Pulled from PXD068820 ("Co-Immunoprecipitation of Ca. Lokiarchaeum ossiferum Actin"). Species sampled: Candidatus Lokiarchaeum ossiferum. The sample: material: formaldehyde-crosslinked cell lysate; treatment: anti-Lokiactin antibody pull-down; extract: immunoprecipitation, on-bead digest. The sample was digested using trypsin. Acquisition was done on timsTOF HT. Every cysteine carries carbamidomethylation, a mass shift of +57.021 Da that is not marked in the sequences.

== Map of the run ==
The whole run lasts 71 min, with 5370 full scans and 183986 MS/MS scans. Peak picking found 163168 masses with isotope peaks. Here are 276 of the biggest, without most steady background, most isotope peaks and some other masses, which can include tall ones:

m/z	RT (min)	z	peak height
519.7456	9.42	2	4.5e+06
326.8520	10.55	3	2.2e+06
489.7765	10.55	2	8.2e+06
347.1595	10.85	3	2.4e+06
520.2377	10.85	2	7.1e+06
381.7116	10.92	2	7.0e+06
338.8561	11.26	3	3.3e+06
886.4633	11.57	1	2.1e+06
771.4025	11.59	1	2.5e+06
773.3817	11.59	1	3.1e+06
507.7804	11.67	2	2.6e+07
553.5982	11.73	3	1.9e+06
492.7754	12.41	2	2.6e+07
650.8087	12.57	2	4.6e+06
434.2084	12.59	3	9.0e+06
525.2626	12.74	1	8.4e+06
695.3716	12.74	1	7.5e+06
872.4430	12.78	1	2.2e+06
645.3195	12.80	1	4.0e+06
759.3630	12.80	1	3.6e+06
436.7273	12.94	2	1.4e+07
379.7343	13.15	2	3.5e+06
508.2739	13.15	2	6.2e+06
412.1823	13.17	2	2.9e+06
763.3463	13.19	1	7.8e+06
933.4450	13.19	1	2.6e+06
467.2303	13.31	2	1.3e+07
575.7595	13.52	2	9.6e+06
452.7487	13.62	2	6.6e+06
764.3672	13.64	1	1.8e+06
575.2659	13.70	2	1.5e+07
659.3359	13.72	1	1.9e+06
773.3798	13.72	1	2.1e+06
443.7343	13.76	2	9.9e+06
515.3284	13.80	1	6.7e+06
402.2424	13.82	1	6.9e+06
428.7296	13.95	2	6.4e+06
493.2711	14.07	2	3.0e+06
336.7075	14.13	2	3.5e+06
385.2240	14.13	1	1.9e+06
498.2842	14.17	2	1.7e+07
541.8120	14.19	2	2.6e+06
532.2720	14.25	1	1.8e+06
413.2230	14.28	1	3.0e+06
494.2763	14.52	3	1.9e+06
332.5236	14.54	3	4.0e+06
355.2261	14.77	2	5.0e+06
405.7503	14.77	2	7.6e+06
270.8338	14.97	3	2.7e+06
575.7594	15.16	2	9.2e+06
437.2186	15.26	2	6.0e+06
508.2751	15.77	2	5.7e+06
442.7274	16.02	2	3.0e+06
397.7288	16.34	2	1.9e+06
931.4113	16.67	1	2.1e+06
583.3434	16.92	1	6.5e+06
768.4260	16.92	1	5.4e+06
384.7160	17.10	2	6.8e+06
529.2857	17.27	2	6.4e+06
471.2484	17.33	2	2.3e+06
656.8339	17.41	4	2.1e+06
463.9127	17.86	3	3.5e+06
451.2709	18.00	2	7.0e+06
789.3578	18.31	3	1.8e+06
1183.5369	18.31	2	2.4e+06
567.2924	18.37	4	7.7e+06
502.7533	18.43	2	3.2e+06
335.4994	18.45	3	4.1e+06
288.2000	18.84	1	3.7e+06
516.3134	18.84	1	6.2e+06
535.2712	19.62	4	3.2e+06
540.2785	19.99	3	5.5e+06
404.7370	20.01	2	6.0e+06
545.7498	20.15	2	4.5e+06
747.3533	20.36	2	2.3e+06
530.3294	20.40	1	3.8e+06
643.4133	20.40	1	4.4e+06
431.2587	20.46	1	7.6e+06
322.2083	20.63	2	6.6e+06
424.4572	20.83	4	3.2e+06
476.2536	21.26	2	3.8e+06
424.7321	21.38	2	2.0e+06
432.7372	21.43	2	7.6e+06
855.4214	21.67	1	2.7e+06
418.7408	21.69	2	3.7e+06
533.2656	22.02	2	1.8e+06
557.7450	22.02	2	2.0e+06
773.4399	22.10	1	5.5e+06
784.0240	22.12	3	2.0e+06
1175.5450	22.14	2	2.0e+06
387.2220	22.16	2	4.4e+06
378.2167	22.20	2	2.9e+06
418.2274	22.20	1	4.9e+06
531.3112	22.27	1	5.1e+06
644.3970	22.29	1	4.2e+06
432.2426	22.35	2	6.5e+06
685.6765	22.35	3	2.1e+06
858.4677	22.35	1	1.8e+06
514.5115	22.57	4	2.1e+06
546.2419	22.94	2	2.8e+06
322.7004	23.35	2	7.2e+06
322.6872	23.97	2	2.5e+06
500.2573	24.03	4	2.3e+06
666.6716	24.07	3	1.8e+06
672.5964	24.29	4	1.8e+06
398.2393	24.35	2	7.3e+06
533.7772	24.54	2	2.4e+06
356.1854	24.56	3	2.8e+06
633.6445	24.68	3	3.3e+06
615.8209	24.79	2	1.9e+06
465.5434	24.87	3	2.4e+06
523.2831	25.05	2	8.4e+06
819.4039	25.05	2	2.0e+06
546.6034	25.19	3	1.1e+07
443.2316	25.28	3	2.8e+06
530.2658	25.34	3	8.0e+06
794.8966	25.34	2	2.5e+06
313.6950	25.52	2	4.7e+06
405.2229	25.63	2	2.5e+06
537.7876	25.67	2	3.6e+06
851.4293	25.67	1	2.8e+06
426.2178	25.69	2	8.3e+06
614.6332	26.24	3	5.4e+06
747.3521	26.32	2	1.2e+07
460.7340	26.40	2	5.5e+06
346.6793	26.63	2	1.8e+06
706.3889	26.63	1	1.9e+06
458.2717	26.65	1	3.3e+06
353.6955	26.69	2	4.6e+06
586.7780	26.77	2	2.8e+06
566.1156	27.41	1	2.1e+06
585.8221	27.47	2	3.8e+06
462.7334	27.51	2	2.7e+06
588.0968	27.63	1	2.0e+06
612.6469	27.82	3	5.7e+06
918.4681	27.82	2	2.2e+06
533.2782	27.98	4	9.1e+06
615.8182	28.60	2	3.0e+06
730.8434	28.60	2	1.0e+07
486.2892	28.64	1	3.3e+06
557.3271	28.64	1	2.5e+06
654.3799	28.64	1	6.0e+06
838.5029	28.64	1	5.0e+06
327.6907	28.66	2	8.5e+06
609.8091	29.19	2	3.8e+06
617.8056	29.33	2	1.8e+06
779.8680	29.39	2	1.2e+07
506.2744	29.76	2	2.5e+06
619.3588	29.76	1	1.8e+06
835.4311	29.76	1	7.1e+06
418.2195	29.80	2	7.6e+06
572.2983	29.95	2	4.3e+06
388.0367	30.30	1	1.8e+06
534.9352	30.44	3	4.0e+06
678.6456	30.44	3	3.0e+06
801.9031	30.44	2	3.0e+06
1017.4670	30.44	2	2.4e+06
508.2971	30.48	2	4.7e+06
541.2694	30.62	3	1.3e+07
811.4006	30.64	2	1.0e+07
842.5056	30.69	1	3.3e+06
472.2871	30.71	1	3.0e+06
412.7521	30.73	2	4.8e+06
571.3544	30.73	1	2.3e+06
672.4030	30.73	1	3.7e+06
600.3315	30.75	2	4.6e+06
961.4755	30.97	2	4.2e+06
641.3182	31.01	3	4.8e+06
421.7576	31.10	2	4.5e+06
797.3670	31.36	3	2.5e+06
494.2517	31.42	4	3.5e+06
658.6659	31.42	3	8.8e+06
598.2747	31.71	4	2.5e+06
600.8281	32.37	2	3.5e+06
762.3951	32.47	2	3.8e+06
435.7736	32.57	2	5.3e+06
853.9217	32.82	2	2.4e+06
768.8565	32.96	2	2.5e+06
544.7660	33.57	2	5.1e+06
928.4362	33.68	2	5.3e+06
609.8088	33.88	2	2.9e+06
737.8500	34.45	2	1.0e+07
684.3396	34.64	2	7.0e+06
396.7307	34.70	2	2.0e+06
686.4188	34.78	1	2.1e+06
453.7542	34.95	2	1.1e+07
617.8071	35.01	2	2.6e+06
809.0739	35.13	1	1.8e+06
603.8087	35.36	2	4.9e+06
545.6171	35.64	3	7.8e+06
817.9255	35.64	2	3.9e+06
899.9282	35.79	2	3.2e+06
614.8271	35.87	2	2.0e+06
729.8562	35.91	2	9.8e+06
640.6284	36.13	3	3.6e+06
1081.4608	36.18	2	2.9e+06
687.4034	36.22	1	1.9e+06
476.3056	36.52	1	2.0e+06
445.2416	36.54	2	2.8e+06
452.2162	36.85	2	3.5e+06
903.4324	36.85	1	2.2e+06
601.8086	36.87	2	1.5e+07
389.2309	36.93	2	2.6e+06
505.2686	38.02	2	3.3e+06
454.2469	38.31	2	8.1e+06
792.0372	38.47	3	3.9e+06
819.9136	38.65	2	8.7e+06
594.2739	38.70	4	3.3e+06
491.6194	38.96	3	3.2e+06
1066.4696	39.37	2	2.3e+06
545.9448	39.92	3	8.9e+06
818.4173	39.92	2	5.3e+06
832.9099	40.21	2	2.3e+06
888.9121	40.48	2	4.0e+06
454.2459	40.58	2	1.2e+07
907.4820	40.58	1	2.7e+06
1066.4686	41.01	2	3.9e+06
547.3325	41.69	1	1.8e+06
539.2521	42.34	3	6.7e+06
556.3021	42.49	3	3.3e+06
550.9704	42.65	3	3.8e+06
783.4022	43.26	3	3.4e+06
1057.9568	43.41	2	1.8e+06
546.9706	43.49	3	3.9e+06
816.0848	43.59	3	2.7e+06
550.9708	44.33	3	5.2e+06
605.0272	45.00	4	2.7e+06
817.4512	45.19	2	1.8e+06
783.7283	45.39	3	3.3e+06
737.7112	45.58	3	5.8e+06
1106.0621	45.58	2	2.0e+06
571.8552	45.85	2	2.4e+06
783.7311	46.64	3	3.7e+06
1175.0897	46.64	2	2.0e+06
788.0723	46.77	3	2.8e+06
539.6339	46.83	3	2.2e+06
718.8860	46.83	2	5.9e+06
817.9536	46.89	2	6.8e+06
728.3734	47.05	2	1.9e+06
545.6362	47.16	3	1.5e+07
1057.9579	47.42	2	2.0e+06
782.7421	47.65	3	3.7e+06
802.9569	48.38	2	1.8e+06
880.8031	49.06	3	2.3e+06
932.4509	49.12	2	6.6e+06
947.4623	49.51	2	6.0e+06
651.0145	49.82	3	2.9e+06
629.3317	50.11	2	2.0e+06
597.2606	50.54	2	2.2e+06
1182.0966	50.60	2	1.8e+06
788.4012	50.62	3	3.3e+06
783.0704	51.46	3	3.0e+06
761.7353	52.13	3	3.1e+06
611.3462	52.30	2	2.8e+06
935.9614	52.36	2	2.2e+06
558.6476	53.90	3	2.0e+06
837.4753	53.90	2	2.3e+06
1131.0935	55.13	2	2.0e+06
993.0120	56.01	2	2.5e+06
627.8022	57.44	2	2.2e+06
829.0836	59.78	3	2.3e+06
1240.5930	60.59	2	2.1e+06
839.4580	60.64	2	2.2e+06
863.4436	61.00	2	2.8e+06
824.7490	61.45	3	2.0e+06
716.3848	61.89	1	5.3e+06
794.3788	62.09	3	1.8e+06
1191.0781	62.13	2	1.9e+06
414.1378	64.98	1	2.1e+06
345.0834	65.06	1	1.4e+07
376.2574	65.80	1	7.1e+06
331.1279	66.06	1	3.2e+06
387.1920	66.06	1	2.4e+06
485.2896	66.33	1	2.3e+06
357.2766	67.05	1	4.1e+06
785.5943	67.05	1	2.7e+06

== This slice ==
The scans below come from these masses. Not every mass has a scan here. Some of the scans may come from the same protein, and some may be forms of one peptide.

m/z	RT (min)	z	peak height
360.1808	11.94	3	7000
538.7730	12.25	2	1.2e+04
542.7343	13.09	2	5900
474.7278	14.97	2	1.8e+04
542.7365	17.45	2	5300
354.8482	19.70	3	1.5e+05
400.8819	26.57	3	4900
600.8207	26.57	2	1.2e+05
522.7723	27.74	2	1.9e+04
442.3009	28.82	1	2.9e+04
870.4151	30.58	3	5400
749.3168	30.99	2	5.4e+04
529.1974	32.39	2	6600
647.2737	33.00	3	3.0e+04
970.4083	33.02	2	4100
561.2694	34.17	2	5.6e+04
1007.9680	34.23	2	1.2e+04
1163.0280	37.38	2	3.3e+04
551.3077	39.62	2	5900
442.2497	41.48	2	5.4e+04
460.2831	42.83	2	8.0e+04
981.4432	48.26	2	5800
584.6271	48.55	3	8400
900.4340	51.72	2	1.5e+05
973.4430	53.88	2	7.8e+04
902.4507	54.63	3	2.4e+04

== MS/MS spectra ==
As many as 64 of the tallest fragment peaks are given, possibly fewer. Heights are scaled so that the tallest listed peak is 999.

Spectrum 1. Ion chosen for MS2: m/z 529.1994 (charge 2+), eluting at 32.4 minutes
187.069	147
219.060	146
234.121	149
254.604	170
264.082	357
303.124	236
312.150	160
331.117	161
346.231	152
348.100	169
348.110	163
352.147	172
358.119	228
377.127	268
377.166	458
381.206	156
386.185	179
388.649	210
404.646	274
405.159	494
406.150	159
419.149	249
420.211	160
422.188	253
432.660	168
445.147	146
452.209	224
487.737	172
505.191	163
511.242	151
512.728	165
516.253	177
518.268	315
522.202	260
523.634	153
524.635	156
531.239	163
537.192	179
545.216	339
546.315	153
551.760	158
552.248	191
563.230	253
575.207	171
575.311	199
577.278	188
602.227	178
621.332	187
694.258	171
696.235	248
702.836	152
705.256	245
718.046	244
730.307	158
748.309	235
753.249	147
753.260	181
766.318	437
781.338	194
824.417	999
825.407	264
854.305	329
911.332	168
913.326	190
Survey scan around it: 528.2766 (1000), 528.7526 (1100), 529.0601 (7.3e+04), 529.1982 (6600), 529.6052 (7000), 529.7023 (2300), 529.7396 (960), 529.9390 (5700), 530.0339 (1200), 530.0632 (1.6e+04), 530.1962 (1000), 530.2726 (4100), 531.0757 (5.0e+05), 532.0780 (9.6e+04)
Peak annotations: 187.069 = y2-17; 264.082 = a2; 522.202 = y5; 696.235 = b5; 748.309 = y7-18; 753.249 = b6; 766.318 = y7; 854.305 = b7; 911.332 = b8
Interpretation: MCPFCGTGQ
How sure: near certain

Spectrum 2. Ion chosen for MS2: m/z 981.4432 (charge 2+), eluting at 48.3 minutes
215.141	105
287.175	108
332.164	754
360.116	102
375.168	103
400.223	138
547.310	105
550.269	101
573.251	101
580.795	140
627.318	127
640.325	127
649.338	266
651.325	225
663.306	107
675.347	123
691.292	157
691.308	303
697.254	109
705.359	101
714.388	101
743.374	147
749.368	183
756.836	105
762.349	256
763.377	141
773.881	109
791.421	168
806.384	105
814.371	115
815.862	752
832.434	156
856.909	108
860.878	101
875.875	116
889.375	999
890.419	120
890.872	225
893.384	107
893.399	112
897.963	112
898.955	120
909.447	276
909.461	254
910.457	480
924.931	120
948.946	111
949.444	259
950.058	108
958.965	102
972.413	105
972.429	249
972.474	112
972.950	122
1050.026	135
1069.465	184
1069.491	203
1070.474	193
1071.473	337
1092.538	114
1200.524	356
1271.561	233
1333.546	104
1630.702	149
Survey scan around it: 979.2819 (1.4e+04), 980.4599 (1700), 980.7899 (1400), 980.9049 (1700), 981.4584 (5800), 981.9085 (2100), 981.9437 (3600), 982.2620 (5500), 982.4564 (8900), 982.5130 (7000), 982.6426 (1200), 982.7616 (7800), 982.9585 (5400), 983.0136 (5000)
Peak annotations: 332.164 = b3; 627.318 = b6-64; 649.338 = y6; 691.308 = b6; 762.349 = b7; 815.862 = y14(2+); 889.375 = y15(2+); 893.384 = b8; 909.447 = y8; 972.429 = p-18(2+); 1069.491 = y9; 1200.524 = y10; 1271.561 = y11; 1630.702 = y14
Interpretation: AIM[Oxidation]PDFAMCPYCGTALK
How sure: very likely

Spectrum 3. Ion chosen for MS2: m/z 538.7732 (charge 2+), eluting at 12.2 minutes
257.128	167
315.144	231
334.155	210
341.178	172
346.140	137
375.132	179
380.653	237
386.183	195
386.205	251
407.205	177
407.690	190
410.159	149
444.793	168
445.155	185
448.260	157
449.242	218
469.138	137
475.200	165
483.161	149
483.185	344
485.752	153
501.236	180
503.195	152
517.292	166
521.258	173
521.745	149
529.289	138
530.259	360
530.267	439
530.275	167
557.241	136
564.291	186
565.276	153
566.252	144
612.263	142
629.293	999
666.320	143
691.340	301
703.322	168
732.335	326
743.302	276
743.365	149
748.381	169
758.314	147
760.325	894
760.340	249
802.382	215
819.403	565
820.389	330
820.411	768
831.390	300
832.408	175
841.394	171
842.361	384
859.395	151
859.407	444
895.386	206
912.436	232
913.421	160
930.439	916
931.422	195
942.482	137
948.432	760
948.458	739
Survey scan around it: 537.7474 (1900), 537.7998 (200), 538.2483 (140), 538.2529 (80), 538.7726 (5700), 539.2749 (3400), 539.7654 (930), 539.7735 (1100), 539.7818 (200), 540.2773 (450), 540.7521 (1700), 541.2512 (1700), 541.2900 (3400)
Peak annotations: 315.144 = b5(2+); 375.132 = int. QDM; 386.205 = b3; 448.260 = y4; 503.195 = int. QQDM; 530.259 = p-17(2+); 612.263 = b5-17; 629.293 = b5; 691.340 = y6; 732.335 = a6; 743.302 = b6-17; 760.325 = b6; 802.382 = y7-17; 819.403 = y7; 841.394 = b7-18; 842.361 = b7-17; 859.395 = b7; 912.436 = b8-18; 913.421 = b8-17; 930.439 = b8; 931.422 = y8-17; 948.458 = y8
Interpretation: KEQQDMVAK
How sure: near certain

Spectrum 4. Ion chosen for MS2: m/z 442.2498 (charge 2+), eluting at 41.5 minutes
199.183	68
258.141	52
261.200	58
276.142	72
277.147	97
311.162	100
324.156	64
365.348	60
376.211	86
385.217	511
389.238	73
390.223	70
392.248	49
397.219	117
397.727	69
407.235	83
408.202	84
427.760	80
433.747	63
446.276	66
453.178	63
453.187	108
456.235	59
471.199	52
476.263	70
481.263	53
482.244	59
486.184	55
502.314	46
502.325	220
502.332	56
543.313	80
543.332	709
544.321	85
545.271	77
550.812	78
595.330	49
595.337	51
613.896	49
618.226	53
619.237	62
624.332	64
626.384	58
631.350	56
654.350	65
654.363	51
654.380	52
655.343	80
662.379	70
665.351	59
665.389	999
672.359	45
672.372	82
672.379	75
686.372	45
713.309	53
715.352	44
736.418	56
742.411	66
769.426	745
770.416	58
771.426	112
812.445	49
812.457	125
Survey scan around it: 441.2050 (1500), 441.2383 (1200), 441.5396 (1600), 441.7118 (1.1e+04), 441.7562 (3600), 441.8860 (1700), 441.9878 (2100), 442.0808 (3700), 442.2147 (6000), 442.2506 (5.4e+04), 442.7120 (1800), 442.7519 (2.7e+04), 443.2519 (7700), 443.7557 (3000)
Peak annotations: 258.141 = y2-18; 389.238 = y3; 397.727 = y6-18(2+); 502.325 = y4; 665.389 = y5; 812.457 = y6
Interpretation: AFYILEK
How sure: very likely

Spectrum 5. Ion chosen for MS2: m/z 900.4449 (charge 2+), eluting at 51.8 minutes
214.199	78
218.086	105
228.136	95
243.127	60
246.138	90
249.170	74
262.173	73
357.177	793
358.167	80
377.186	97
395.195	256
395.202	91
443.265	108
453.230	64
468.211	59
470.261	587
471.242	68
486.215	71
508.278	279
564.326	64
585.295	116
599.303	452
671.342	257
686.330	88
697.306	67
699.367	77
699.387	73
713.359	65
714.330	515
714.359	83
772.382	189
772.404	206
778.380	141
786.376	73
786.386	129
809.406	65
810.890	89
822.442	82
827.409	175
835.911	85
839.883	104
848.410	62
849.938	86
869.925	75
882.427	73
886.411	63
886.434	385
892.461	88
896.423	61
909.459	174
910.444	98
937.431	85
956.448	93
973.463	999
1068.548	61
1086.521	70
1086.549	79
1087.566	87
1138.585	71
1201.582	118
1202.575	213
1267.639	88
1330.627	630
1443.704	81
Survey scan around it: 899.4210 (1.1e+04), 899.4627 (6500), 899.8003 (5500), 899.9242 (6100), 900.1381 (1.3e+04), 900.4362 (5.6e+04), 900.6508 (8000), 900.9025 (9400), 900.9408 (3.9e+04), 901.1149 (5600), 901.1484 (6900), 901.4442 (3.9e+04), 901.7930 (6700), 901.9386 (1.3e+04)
Peak annotations: 228.136 = int. VQ; 357.177 = b3; 377.186 = y3-18; 395.195 = y3; 453.230 = b4-17; 470.261 = b4; 471.242 = int. IEDI; 508.278 = y4; 599.303 = b5; 671.342 = y5; 686.330 = a6; 697.306 = b6-17; 713.359 = y12-18(2+); 714.330 = b6; 772.382 = y6; 786.386 = y13(2+); 809.406 = b7-18; 827.409 = b7; 835.911 = y14(2+); 886.434 = y7; 956.448 = y8-17; 973.463 = y8; 1068.548 = y9-18; 1086.549 = y9; 1201.582 = y10; 1330.627 = y11; 1443.704 = y12
Interpretation: [Acetyl]-SVQIEDISNTYIM[Oxidation]TK
How sure: near certain

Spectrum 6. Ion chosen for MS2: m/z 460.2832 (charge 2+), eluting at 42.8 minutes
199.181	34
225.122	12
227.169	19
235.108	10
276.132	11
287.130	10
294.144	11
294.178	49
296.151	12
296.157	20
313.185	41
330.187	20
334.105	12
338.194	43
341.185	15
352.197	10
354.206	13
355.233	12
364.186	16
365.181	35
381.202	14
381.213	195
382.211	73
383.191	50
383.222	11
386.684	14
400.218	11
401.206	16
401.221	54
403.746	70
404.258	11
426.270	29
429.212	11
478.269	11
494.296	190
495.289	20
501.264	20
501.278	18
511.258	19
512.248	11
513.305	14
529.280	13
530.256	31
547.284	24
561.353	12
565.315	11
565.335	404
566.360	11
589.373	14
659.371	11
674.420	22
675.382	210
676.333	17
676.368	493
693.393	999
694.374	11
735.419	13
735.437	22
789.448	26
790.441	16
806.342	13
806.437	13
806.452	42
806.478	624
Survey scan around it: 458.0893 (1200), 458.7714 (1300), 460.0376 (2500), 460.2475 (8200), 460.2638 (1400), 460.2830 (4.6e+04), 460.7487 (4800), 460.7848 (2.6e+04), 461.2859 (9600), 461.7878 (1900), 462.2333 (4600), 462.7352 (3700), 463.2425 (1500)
Peak annotations: 199.181 = a2; 235.108 = int. SF; 294.178 = y2; 313.185 = int. LQA; 338.194 = y6-18(2+); 355.233 = b3; 364.186 = y3-17; 381.213 = y3; 400.218 = int. QALS; 403.746 = y7(2+); 426.270 = b4; 494.296 = y4; 565.335 = y5; 675.382 = y6-18; 676.368 = y6-17; 693.393 = y6; 789.448 = y7-17; 806.478 = y7
Interpretation: ILQALSFK
How sure: near certain

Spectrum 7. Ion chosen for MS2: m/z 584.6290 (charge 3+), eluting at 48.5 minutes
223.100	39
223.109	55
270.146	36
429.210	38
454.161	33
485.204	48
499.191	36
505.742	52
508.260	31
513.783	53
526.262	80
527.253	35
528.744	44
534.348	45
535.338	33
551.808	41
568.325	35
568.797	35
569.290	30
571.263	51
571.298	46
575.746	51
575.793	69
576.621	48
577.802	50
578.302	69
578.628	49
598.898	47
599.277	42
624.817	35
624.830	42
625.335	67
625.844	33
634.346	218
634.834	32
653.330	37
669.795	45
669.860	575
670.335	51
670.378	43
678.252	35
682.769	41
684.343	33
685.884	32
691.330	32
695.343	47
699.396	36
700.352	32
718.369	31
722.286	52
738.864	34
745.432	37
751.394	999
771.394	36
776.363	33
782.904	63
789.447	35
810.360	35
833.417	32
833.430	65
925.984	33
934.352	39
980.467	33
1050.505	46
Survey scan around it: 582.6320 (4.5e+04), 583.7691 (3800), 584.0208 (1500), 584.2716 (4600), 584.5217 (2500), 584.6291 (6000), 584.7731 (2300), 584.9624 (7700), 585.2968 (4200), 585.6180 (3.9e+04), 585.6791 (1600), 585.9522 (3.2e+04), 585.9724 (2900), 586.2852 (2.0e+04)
Peak annotations: 223.109 = a2; 485.204 = b4; 534.348 = y4; 568.797 = y9-18(2+); 569.290 = y9-17(2+); 577.802 = y9(2+); 578.302 = y9(2+) M+1; 578.628 = p-18(3+); 625.335 = y10-18(2+); 634.346 = y10(2+); 669.860 = y11(2+); 751.394 = y12(2+)
Interpretation: SYYAIEGYRDIVFR
How sure: very likely

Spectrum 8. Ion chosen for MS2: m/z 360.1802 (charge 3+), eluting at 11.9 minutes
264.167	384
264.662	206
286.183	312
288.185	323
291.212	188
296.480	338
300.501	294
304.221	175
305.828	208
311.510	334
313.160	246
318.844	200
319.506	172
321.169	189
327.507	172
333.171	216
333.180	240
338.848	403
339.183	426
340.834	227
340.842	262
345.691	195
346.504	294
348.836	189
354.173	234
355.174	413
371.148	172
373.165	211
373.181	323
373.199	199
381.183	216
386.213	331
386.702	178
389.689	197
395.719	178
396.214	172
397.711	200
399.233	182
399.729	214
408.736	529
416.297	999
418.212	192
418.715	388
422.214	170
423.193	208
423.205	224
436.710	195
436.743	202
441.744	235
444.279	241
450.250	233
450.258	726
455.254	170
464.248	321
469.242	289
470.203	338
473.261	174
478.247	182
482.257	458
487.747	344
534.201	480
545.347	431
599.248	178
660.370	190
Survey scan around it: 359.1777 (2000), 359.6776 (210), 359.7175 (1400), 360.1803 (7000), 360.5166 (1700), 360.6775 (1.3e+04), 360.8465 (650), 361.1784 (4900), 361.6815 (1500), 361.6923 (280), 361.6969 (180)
Peak annotations: 264.167 = y4-18(2+); 264.662 = y4-17(2+); 286.183 = y2-17; 338.848 = p-64(3+); 339.183 = p-64(3+) M+1; 354.173 = p-18(3+); 355.174 = b3-64; 399.233 = int. ELR; 399.729 = y6-18(2+); 408.736 = y6(2+); 416.297 = y3; 450.258 = y7-64(2+); 470.203 = b4-64; 482.257 = y7(2+); 534.201 = b4; 545.347 = y4; 599.248 = b5-64; 660.370 = y5
Interpretation: DM[Oxidation]RDELRK
How sure: near certain

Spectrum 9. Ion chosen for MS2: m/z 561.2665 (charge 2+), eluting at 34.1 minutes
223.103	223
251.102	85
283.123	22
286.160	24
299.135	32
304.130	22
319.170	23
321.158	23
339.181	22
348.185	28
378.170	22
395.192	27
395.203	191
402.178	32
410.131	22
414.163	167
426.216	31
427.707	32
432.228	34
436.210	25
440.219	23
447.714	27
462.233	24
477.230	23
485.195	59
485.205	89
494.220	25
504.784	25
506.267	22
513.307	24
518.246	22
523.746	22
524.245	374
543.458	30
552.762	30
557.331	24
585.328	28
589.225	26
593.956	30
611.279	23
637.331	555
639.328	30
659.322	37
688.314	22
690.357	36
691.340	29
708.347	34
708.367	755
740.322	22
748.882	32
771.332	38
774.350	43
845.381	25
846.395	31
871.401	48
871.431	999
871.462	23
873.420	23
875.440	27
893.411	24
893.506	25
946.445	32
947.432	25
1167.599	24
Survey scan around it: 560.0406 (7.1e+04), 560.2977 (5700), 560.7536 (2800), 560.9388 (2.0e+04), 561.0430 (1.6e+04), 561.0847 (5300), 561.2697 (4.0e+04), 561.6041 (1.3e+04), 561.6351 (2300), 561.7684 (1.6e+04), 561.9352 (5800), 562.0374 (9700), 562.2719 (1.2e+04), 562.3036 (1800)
Peak annotations: 223.103 = a2; 251.102 = b2; 319.170 = y5(2+); 321.158 = y2-17; 395.203 = y3; 414.163 = b3; 427.707 = y7-17(2+); 485.205 = b4; 524.245 = y4; 552.762 = p-17(2+); 637.331 = y5; 690.357 = y6-18; 691.340 = y6-17; 708.367 = y6; 871.431 = y7
Interpretation: SYYAIEGYR
How sure: near certain

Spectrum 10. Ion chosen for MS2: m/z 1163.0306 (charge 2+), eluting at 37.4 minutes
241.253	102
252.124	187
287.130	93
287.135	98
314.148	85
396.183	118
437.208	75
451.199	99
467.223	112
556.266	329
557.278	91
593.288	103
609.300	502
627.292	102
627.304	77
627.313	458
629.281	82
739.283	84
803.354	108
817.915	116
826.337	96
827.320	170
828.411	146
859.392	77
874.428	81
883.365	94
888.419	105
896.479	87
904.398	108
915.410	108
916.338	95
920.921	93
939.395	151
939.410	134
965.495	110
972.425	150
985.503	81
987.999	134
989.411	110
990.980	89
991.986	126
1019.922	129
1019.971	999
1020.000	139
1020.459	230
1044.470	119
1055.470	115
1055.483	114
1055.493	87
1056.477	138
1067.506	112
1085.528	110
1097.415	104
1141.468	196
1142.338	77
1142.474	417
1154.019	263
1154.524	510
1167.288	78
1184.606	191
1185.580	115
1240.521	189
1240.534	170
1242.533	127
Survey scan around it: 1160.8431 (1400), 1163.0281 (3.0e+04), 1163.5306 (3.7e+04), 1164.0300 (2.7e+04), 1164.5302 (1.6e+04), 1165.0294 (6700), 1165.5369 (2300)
Peak annotations: 287.135 = b4; 451.199 = y4; 467.223 = b6-18; 556.266 = b7; 609.300 = b8-18; 627.313 = b8; 739.283 = y6; 915.410 = b12; 920.921 = y19(2+); 939.410 = y8; 972.425 = b13; 1019.971 = y21(2+); 1055.483 = y22(2+); 1067.506 = b14-18; 1085.528 = b14; 1141.468 = y10; 1154.019 = p-18(2+); 1154.524 = p-17(2+); 1184.606 = b15; 1240.534 = y11
Interpretation: GGTAPTAASSGGGIVSDLSCQSCGK
How sure: near certain

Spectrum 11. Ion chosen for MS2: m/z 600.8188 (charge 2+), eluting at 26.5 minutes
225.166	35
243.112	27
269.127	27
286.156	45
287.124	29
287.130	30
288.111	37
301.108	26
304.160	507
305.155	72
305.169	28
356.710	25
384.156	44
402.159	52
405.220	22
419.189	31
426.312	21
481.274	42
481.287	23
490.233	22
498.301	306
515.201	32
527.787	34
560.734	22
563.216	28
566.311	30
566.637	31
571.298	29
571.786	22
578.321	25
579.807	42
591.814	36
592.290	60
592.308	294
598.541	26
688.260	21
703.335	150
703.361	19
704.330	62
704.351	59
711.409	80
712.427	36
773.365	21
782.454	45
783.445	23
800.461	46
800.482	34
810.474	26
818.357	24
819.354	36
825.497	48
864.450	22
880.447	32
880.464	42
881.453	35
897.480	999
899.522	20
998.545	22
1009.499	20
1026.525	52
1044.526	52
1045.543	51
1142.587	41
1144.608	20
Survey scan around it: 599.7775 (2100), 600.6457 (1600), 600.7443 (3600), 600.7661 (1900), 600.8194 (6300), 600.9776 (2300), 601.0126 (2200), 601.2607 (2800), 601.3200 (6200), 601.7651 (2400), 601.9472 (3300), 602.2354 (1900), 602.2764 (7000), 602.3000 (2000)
Peak annotations: 286.156 = y2-18; 287.130 = y2-17; 304.160 = y2; 402.159 = y3-17; 419.189 = y3; 481.274 = b4-17; 490.233 = y4; 498.301 = b4; 591.814 = p-18(2+); 592.308 = p-17(2+); 703.335 = y6; 711.409 = b6; 782.454 = b7; 818.357 = y7; 880.447 = b8-17; 881.453 = b8-17 M+1; 897.480 = b8; 1009.499 = b9-17; 1026.525 = b9; 1044.526 = y9
Interpretation: RLIDVNADER
How sure: near certain

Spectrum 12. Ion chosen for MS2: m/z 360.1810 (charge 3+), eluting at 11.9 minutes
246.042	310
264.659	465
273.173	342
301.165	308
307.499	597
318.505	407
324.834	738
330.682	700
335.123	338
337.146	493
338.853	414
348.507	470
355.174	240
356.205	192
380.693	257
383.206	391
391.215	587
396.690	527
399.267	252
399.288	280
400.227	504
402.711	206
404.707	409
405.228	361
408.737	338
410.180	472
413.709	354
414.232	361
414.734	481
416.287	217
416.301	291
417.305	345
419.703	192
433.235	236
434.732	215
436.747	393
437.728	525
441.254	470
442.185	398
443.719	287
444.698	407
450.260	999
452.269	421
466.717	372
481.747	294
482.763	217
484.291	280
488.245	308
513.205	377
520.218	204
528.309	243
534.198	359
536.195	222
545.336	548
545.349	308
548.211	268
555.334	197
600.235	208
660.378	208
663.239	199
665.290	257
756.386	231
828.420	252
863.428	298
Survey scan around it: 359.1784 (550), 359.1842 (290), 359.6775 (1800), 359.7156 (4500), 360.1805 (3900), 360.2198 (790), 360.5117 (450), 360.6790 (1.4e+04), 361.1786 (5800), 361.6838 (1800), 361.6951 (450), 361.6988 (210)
Same precursor as scan 8 and at about the same time. The peaks in common include that scan's b4, y3, y4, y5 and y6(2+).
Peak annotations: 264.659 = y4-17(2+); 273.173 = y4(2+); 330.682 = y5(2+); 355.174 = b3-64; 399.267 = y3-17; 400.227 = y6-17(2+); 408.737 = y6(2+); 416.301 = y3; 466.717 = b7(2+); 528.309 = y4-17; 534.198 = b4; 545.336 = y4; 548.211 = int. M[Oxidation]RDE; 660.378 = y5; 663.239 = b5
Interpretation: DM[Oxidation]RDELRK
How sure: near certain

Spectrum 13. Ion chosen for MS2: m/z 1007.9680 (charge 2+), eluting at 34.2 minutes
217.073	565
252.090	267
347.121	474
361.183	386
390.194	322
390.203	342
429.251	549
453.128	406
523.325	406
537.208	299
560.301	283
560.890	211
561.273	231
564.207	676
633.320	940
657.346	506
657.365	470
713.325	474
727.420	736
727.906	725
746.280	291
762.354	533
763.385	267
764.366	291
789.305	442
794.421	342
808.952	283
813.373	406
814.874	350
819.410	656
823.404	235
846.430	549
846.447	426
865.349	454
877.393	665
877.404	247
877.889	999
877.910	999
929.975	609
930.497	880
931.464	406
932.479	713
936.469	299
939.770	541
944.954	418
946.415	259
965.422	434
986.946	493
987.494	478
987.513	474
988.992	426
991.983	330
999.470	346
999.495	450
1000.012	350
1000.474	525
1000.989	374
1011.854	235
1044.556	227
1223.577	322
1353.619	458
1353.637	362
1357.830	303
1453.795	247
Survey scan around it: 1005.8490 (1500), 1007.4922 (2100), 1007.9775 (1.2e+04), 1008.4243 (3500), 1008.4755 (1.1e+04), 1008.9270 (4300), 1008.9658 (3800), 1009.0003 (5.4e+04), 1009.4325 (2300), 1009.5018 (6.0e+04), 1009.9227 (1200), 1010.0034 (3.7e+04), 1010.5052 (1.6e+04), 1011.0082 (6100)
Peak annotations: 361.183 = y3; 390.203 = b3; 633.320 = b5; 813.373 = y14(2+); 846.430 = y8; 877.393 = b7; 877.889 = y15(2+); 1353.619 = b11
Interpretation: FIEKDEDEYALTAEGER
How sure: near certain

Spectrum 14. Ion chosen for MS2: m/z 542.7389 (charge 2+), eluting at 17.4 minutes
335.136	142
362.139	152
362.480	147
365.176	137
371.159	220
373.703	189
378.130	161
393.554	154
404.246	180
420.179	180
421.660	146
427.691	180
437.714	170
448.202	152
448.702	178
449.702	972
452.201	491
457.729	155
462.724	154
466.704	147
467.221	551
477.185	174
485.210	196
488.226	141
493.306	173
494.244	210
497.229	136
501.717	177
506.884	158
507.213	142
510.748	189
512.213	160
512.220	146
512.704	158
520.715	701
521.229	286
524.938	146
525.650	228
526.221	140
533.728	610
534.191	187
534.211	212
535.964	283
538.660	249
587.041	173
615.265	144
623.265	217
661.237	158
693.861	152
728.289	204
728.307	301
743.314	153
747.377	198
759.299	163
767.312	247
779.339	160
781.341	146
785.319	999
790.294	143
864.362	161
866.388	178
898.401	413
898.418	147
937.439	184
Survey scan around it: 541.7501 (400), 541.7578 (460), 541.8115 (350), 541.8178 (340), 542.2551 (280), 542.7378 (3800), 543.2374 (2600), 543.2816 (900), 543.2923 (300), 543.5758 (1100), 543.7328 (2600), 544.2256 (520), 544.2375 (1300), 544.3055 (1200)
Peak annotations: 533.728 = p-18(2+); 534.211 = p-17(2+); 661.237 = b6-18; 743.314 = b7-64; 779.339 = y6; 790.294 = b7-17; 866.388 = y7; 937.439 = y8
Interpretation: M[Oxidation]ASNQMQMK
How sure: very likely

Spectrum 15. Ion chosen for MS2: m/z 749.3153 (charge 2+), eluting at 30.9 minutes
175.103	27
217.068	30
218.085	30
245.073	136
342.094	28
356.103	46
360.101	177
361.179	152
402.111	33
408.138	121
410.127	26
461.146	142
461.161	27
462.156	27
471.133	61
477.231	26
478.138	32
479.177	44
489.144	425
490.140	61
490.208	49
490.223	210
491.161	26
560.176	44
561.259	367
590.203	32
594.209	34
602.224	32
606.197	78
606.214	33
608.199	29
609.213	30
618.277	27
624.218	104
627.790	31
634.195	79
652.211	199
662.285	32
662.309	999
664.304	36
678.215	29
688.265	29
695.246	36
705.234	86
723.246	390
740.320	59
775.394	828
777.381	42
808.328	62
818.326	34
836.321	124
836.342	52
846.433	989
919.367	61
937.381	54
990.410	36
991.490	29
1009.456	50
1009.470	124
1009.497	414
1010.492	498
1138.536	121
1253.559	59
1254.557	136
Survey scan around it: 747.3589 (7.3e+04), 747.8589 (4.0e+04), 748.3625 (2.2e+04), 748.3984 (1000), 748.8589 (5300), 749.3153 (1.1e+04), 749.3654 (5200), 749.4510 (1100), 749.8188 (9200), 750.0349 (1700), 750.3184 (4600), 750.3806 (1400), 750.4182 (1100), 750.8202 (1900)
Relative to scan 13, the neutral mass is about 517.31 Da lighter. Shared peaks include that scan's y3 and y8. Moved by the same mass: scan 13's b11 to 836.321 (b7 here).
Peak annotations: 245.073 = b2; 342.094 = b3-18; 360.101 = b3; 361.179 = y3; 408.138 = int. DEY; 471.133 = b4-18; 477.231 = int. EYAL; 479.177 = int. DEYA; 489.144 = b4; 490.223 = y4; 561.259 = y5; 618.277 = y11-18(2+); 634.195 = b5-18; 652.211 = b5; 662.309 = y6; 695.246 = a6; 705.234 = b6-18; 723.246 = b6; 740.320 = p-18(2+); 775.394 = y7; 808.328 = a7; 818.326 = b7-18; 836.321 = b7; 846.433 = y8; 919.367 = b8-18; 937.381 = b8; 990.410 = b9-18; 991.490 = y9-18; 1009.497 = y9; 1010.492 = y9 M+1; 1138.536 = y10; 1253.559 = y11
Interpretation: DEDEYALTAEGER
How sure: near certain

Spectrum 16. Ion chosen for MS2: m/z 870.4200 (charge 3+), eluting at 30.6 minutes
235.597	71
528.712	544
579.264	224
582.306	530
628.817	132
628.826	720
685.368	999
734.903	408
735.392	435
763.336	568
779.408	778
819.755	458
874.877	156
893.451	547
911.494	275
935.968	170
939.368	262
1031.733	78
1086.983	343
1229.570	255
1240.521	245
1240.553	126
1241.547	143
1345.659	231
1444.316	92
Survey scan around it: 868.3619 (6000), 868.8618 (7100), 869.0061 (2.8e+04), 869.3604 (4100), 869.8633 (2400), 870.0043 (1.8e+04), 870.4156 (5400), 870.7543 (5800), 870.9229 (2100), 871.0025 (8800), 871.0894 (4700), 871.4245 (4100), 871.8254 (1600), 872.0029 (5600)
Peak annotations: 579.264 = y5; 628.817 = b15(2+); 685.368 = b16(2+); 734.903 = b17(2+); 911.494 = b10; 935.968 = b21(2+); 1240.521 = y11
Interpretation: RKGGTAPTAASSGGGIVSDLSCQSCGK
How sure: toss-up

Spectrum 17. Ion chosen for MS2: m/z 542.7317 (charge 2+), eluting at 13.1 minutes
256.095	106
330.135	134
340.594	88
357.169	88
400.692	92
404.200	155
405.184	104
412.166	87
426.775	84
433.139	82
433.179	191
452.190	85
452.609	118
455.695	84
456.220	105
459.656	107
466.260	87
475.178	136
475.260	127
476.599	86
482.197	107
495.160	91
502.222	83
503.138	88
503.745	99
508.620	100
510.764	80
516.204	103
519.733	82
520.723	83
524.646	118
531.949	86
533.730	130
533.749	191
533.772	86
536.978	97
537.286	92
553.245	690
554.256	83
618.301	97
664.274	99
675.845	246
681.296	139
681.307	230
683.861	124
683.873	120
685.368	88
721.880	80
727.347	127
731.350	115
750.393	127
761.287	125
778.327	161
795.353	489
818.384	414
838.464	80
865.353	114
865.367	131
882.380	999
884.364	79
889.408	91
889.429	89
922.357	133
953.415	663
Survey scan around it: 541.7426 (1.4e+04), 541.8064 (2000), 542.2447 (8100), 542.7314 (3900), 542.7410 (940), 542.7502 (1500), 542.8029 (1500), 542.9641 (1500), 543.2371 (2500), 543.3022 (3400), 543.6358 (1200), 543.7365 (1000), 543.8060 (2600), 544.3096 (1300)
Peak annotations: 405.184 = y3-17; 433.179 = y7-17(2+); 533.730 = p-18(2+); 553.245 = y4; 664.274 = y5-17; 681.307 = y5; 731.350 = y6-64; 778.327 = y6-17; 795.353 = y6; 818.384 = y7-64; 865.353 = y7-17; 882.380 = y7; 953.415 = y8
Interpretation: MASNQMQM[Oxidation]K
How sure: very likely
Other possibilities: MASNQM[Oxidation]QMK (long shot)
The doubt is over which residue is modified.

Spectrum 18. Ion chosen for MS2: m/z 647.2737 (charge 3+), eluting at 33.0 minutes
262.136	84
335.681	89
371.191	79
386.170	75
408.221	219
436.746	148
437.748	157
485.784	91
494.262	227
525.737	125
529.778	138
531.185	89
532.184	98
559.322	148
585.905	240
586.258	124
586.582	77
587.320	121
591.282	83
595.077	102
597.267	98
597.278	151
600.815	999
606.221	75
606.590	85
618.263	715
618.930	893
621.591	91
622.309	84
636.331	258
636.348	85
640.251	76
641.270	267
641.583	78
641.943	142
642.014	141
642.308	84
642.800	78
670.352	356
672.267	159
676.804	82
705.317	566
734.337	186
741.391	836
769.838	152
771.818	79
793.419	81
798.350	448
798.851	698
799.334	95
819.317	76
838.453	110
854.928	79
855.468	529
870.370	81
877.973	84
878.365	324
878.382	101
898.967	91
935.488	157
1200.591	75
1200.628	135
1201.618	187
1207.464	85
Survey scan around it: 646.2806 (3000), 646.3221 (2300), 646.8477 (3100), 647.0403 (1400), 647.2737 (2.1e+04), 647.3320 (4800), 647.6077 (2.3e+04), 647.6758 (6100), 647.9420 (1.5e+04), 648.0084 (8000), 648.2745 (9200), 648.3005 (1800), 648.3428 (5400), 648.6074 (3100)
Peak annotations: 531.185 = b5; 597.278 = y4; 618.263 = y15(3+); 641.270 = p-18(3+); 672.267 = b12(2+); 676.804 = y10(2+); 705.317 = y11(2+); 734.337 = y5; 769.838 = y12(2+); 798.350 = y13(2+); 798.851 = y13(2+) M+1; 878.365 = y14(2+)
Interpretation: SPCGEGTTTWEHYQMR
How sure: very likely

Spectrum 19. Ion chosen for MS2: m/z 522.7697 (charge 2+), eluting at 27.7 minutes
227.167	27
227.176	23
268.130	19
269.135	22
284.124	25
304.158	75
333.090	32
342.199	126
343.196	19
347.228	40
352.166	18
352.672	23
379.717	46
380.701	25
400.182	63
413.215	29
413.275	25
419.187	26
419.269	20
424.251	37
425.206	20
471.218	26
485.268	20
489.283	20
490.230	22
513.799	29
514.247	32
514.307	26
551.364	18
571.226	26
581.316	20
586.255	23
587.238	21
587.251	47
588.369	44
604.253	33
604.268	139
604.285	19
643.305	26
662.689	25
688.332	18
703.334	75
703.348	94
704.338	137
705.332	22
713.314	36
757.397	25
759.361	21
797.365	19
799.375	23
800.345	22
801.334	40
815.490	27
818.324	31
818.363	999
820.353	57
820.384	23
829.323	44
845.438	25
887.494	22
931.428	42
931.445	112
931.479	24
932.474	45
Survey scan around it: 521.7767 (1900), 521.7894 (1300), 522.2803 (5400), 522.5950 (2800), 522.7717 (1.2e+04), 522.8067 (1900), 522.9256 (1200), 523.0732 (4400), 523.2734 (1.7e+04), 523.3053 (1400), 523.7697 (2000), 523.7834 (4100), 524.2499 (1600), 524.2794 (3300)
Against scan 11, this peptide measures about 156.10 Da lighter. The peaks in common include scan 11's y2, y3, y4, y6 and y7. Moved by the same mass: scan 11's b4 to 342.199 (b3 here).
Peak annotations: 227.176 = b2; 304.158 = y2; 342.199 = b3; 352.166 = y6(2+); 400.182 = int. DVNA; 419.187 = y3; 490.230 = y4; 514.247 = p-17(2+); 586.255 = y5-18; 587.238 = y5-17; 604.268 = y5; 703.334 = y6; 800.345 = y7-18; 801.334 = y7-17; 818.363 = y7; 931.445 = y8
Interpretation: LIDVNADER
How sure: near certain

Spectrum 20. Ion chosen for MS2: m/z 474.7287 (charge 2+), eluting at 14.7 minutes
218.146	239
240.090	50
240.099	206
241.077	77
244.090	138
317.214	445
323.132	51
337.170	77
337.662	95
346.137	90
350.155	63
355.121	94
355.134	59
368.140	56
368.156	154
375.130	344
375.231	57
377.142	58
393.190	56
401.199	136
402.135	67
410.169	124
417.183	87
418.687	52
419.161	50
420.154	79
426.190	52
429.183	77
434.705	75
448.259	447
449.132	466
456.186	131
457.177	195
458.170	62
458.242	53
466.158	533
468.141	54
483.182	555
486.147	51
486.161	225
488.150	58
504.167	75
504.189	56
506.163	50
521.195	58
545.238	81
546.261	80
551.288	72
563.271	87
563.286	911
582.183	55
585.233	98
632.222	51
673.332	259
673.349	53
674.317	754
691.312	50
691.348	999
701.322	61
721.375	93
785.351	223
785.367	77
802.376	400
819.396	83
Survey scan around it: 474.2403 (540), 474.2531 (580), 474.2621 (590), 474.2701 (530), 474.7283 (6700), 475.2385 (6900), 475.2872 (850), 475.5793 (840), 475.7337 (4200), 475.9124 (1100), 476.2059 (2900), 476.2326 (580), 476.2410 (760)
Compared with scan 3, this peptide measures about 128.09 Da lighter. The peaks in common include that scan's y4, y6 and y7. Shifted by that mass: that scan's b6 to 632.222 (b5 here).
Peak annotations: 218.146 = y2; 240.099 = b2-18; 241.077 = b2-17; 244.090 = int. QD; 317.214 = y3; 337.170 = y6-18(2+); 337.662 = y6-17(2+); 368.156 = b3-18; 375.130 = int. QDM; 401.199 = y7-18(2+); 448.259 = y4; 483.182 = b4-18; 546.261 = y5-17; 563.286 = y5; 632.222 = b5; 673.332 = y6-18; 674.317 = y6-17; 691.348 = y6; 802.376 = y7-17; 819.396 = y7
Interpretation: EQQDMVAK
How sure: near certain

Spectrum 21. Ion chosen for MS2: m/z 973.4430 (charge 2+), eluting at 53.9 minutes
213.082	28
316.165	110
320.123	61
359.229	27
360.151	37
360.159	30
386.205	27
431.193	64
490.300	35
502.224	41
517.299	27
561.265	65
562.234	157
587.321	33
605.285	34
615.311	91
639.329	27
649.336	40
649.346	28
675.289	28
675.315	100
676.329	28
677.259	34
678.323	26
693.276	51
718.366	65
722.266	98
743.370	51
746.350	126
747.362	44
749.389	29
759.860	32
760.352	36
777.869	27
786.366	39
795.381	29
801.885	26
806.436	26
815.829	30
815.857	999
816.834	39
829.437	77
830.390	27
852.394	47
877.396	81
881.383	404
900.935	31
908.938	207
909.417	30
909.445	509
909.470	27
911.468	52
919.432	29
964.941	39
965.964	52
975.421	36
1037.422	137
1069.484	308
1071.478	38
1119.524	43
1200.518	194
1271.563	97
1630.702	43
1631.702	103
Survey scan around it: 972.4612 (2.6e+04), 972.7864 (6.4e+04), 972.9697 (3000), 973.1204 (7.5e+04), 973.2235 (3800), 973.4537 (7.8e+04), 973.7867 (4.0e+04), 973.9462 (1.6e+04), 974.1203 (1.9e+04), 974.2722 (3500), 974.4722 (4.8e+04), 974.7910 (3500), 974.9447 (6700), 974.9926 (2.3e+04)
Relative to scan 2, this peptide measures about 16.00 Da lighter. Shared peaks include scan 2's y6, y8, y9, y10, y11, y14 and y14(2+). Moved by the same mass, divided by the ion's charge: scan 2's b3 to 316.165, b6 to 675.315, b7 to 746.350, b8 to 877.396, y15(2+) to 881.383.
Peak annotations: 316.165 = b3; 431.193 = int. PDFA; 562.234 = int. PDFAM; 649.336 = y6; 675.315 = b6; 722.266 = int. PDFAMC; 746.350 = b7; 795.381 = y7-17; 815.857 = y14(2+); 877.396 = b8; 881.383 = y15(2+); 909.445 = y8; 964.941 = p-17(2+); 1037.422 = b9; 1069.484 = y9; 1200.518 = y10; 1271.563 = y11; 1630.702 = y14
Interpretation: AIMPDFAMCPYCGTALK
How sure: very likely

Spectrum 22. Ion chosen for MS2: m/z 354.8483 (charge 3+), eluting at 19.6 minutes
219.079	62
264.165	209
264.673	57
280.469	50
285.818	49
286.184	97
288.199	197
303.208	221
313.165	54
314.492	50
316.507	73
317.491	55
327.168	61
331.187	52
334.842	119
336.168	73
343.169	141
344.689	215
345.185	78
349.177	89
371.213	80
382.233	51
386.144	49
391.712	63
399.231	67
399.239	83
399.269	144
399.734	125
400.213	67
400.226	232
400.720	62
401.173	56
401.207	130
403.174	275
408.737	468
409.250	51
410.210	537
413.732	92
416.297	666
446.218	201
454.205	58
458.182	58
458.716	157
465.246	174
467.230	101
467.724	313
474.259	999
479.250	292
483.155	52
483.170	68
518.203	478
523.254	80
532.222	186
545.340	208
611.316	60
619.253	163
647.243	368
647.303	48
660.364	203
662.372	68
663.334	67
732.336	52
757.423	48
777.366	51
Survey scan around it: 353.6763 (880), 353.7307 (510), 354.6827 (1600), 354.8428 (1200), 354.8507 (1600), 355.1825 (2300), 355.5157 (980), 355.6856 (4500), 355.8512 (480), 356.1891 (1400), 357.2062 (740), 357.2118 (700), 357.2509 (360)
Relative to scan 8, this peptide measures about 16.00 Da lighter. The peaks in common include scan 8's y3, y4, y5 and y6(2+). Shifted by that mass, divided by the ion's charge: that scan's b4 to 518.203, y7(2+) to 474.259.
Peak annotations: 219.079 = a2; 264.165 = y4-18(2+); 286.184 = y2-17; 303.208 = y2; 316.507 = y7(3+); 349.177 = p-17(3+); 386.144 = b3-17; 399.231 = int. ELR; 399.269 = y3-17; 399.734 = y6-18(2+); 400.226 = y6-17(2+); 401.173 = int. RDE; 403.174 = b3; 408.737 = y6(2+); 416.297 = y3; 458.716 = b7(2+); 465.246 = y7-18(2+); 474.259 = y7(2+); 518.203 = b4; 545.340 = y4; 647.243 = b5; 660.364 = y5
Interpretation: DMRDELRK
How sure: near certain

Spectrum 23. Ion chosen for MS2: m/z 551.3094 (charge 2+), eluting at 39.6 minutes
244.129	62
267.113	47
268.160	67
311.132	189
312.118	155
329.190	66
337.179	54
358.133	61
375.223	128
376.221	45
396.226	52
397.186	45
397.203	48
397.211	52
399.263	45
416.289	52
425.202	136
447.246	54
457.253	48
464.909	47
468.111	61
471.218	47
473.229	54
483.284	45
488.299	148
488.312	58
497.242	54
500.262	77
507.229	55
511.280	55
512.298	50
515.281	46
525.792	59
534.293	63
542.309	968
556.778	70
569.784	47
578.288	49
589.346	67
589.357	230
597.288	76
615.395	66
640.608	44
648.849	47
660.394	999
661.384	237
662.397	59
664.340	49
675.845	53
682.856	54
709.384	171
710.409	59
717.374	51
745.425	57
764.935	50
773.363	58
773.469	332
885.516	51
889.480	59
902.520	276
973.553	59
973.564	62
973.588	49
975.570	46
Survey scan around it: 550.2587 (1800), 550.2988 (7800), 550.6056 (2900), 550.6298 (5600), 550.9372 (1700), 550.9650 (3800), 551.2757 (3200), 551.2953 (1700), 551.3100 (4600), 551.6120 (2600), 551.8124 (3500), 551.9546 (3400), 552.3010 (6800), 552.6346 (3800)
Peak annotations: 244.129 = y2-18; 311.132 = b3-18; 312.118 = b3-17; 375.223 = y3; 399.263 = int. IATL; 425.202 = b4-17; 488.312 = y4; 542.309 = p-18(2+); 589.357 = y5; 597.288 = b6-17; 660.394 = y6; 709.384 = b7-18; 773.469 = y7; 902.520 = y8; 973.553 = y9
Interpretation: QAEIATLIDK
How sure: near certain

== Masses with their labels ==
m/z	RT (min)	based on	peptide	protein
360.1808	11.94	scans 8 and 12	DM[Oxidation]RDELRK	DZANK-type domain-containing protein (A0ABY6HPD2)
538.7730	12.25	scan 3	KEQQDMVAK	DZANK-type domain-containing protein (A0ABY6HPD2)
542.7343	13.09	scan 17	MASNQMQM[Oxidation]K (site uncertain)	DZANK-type domain-containing protein (A0ABY6HPD2)
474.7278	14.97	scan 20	EQQDMVAK	DZANK-type domain-containing protein (A0ABY6HPD2)
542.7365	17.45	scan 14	M[Oxidation]ASNQMQMK	DZANK-type domain-containing protein (A0ABY6HPD2)
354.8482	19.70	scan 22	DMRDELRK	DZANK-type domain-containing protein (A0ABY6HPD2)
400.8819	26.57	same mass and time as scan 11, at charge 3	RLIDVNADER	rps10
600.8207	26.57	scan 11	RLIDVNADER	rps10
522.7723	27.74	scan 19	LIDVNADER	rps10
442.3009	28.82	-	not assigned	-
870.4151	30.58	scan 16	RKGGTAPTAASSGGGIVSDLSCQSCGK (uncertain)	DZANK-type domain-containing protein (A0ABY6HPD2), if the peptide is right
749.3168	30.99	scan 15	DEDEYALTAEGER	DZANK-type domain-containing protein (A0ABY6HPD2)
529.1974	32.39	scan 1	MCPFCGTGQ	DZANK-type domain-containing protein (A0ABY6HPD2)
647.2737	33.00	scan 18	SPCGEGTTTWEHYQMR	rps10
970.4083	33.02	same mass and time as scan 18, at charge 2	SPCGEGTTTWEHYQMR	rps10
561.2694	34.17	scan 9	SYYAIEGYR	DZANK-type domain-containing protein (A0ABY6HPD2)
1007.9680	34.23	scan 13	FIEKDEDEYALTAEGER	DZANK-type domain-containing protein (A0ABY6HPD2)
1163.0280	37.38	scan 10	GGTAPTAASSGGGIVSDLSCQSCGK	DZANK-type domain-containing protein (A0ABY6HPD2)
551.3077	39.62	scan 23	QAEIATLIDK	Disease resistance R13L4/SHOC-2-like LRR domain-containing protein (A0ABY6HLR4)
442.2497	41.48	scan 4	AFYILEK	DZANK-type domain-containing protein (A0ABY6HPD2)
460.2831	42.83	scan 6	ILQALSFK	DZANK-type domain-containing protein (A0ABY6HPD2)
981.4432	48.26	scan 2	AIM[Oxidation]PDFAMCPYCGTALK	DZANK-type domain-containing protein (A0ABY6HPD2)
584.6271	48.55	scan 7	SYYAIEGYRDIVFR	DZANK-type domain-containing protein (A0ABY6HPD2)
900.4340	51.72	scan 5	[Acetyl]-SVQIEDISNTYIM[Oxidation]TK	DZANK-type domain-containing protein (A0ABY6HPD2)
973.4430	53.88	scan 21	AIMPDFAMCPYCGTALK	DZANK-type domain-containing protein (A0ABY6HPD2)
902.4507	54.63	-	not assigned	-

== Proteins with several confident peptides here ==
- Scans 1, 2, 3, 4, 5, 6, 7, 8, 9, 10, 12, 13, 14, 15, 17, 20, 21 and 22: 14 peptides of DZANK-type domain-containing protein (NEF87_000704, A0ABY6HPD2). These scans cover residues 2-16, 23-30, 62-78, 85-107, 110-118, 123-137, 187-228 and 244-252 of its 252 residues. Scan 16 may belong here too.
- Scans 11, 18 and 19: 3 peptides of Small ribosomal subunit protein uS10 (rps10, A0ABY6HK25). These scans cover residues 52-67 and 71-80 of its 101 residues.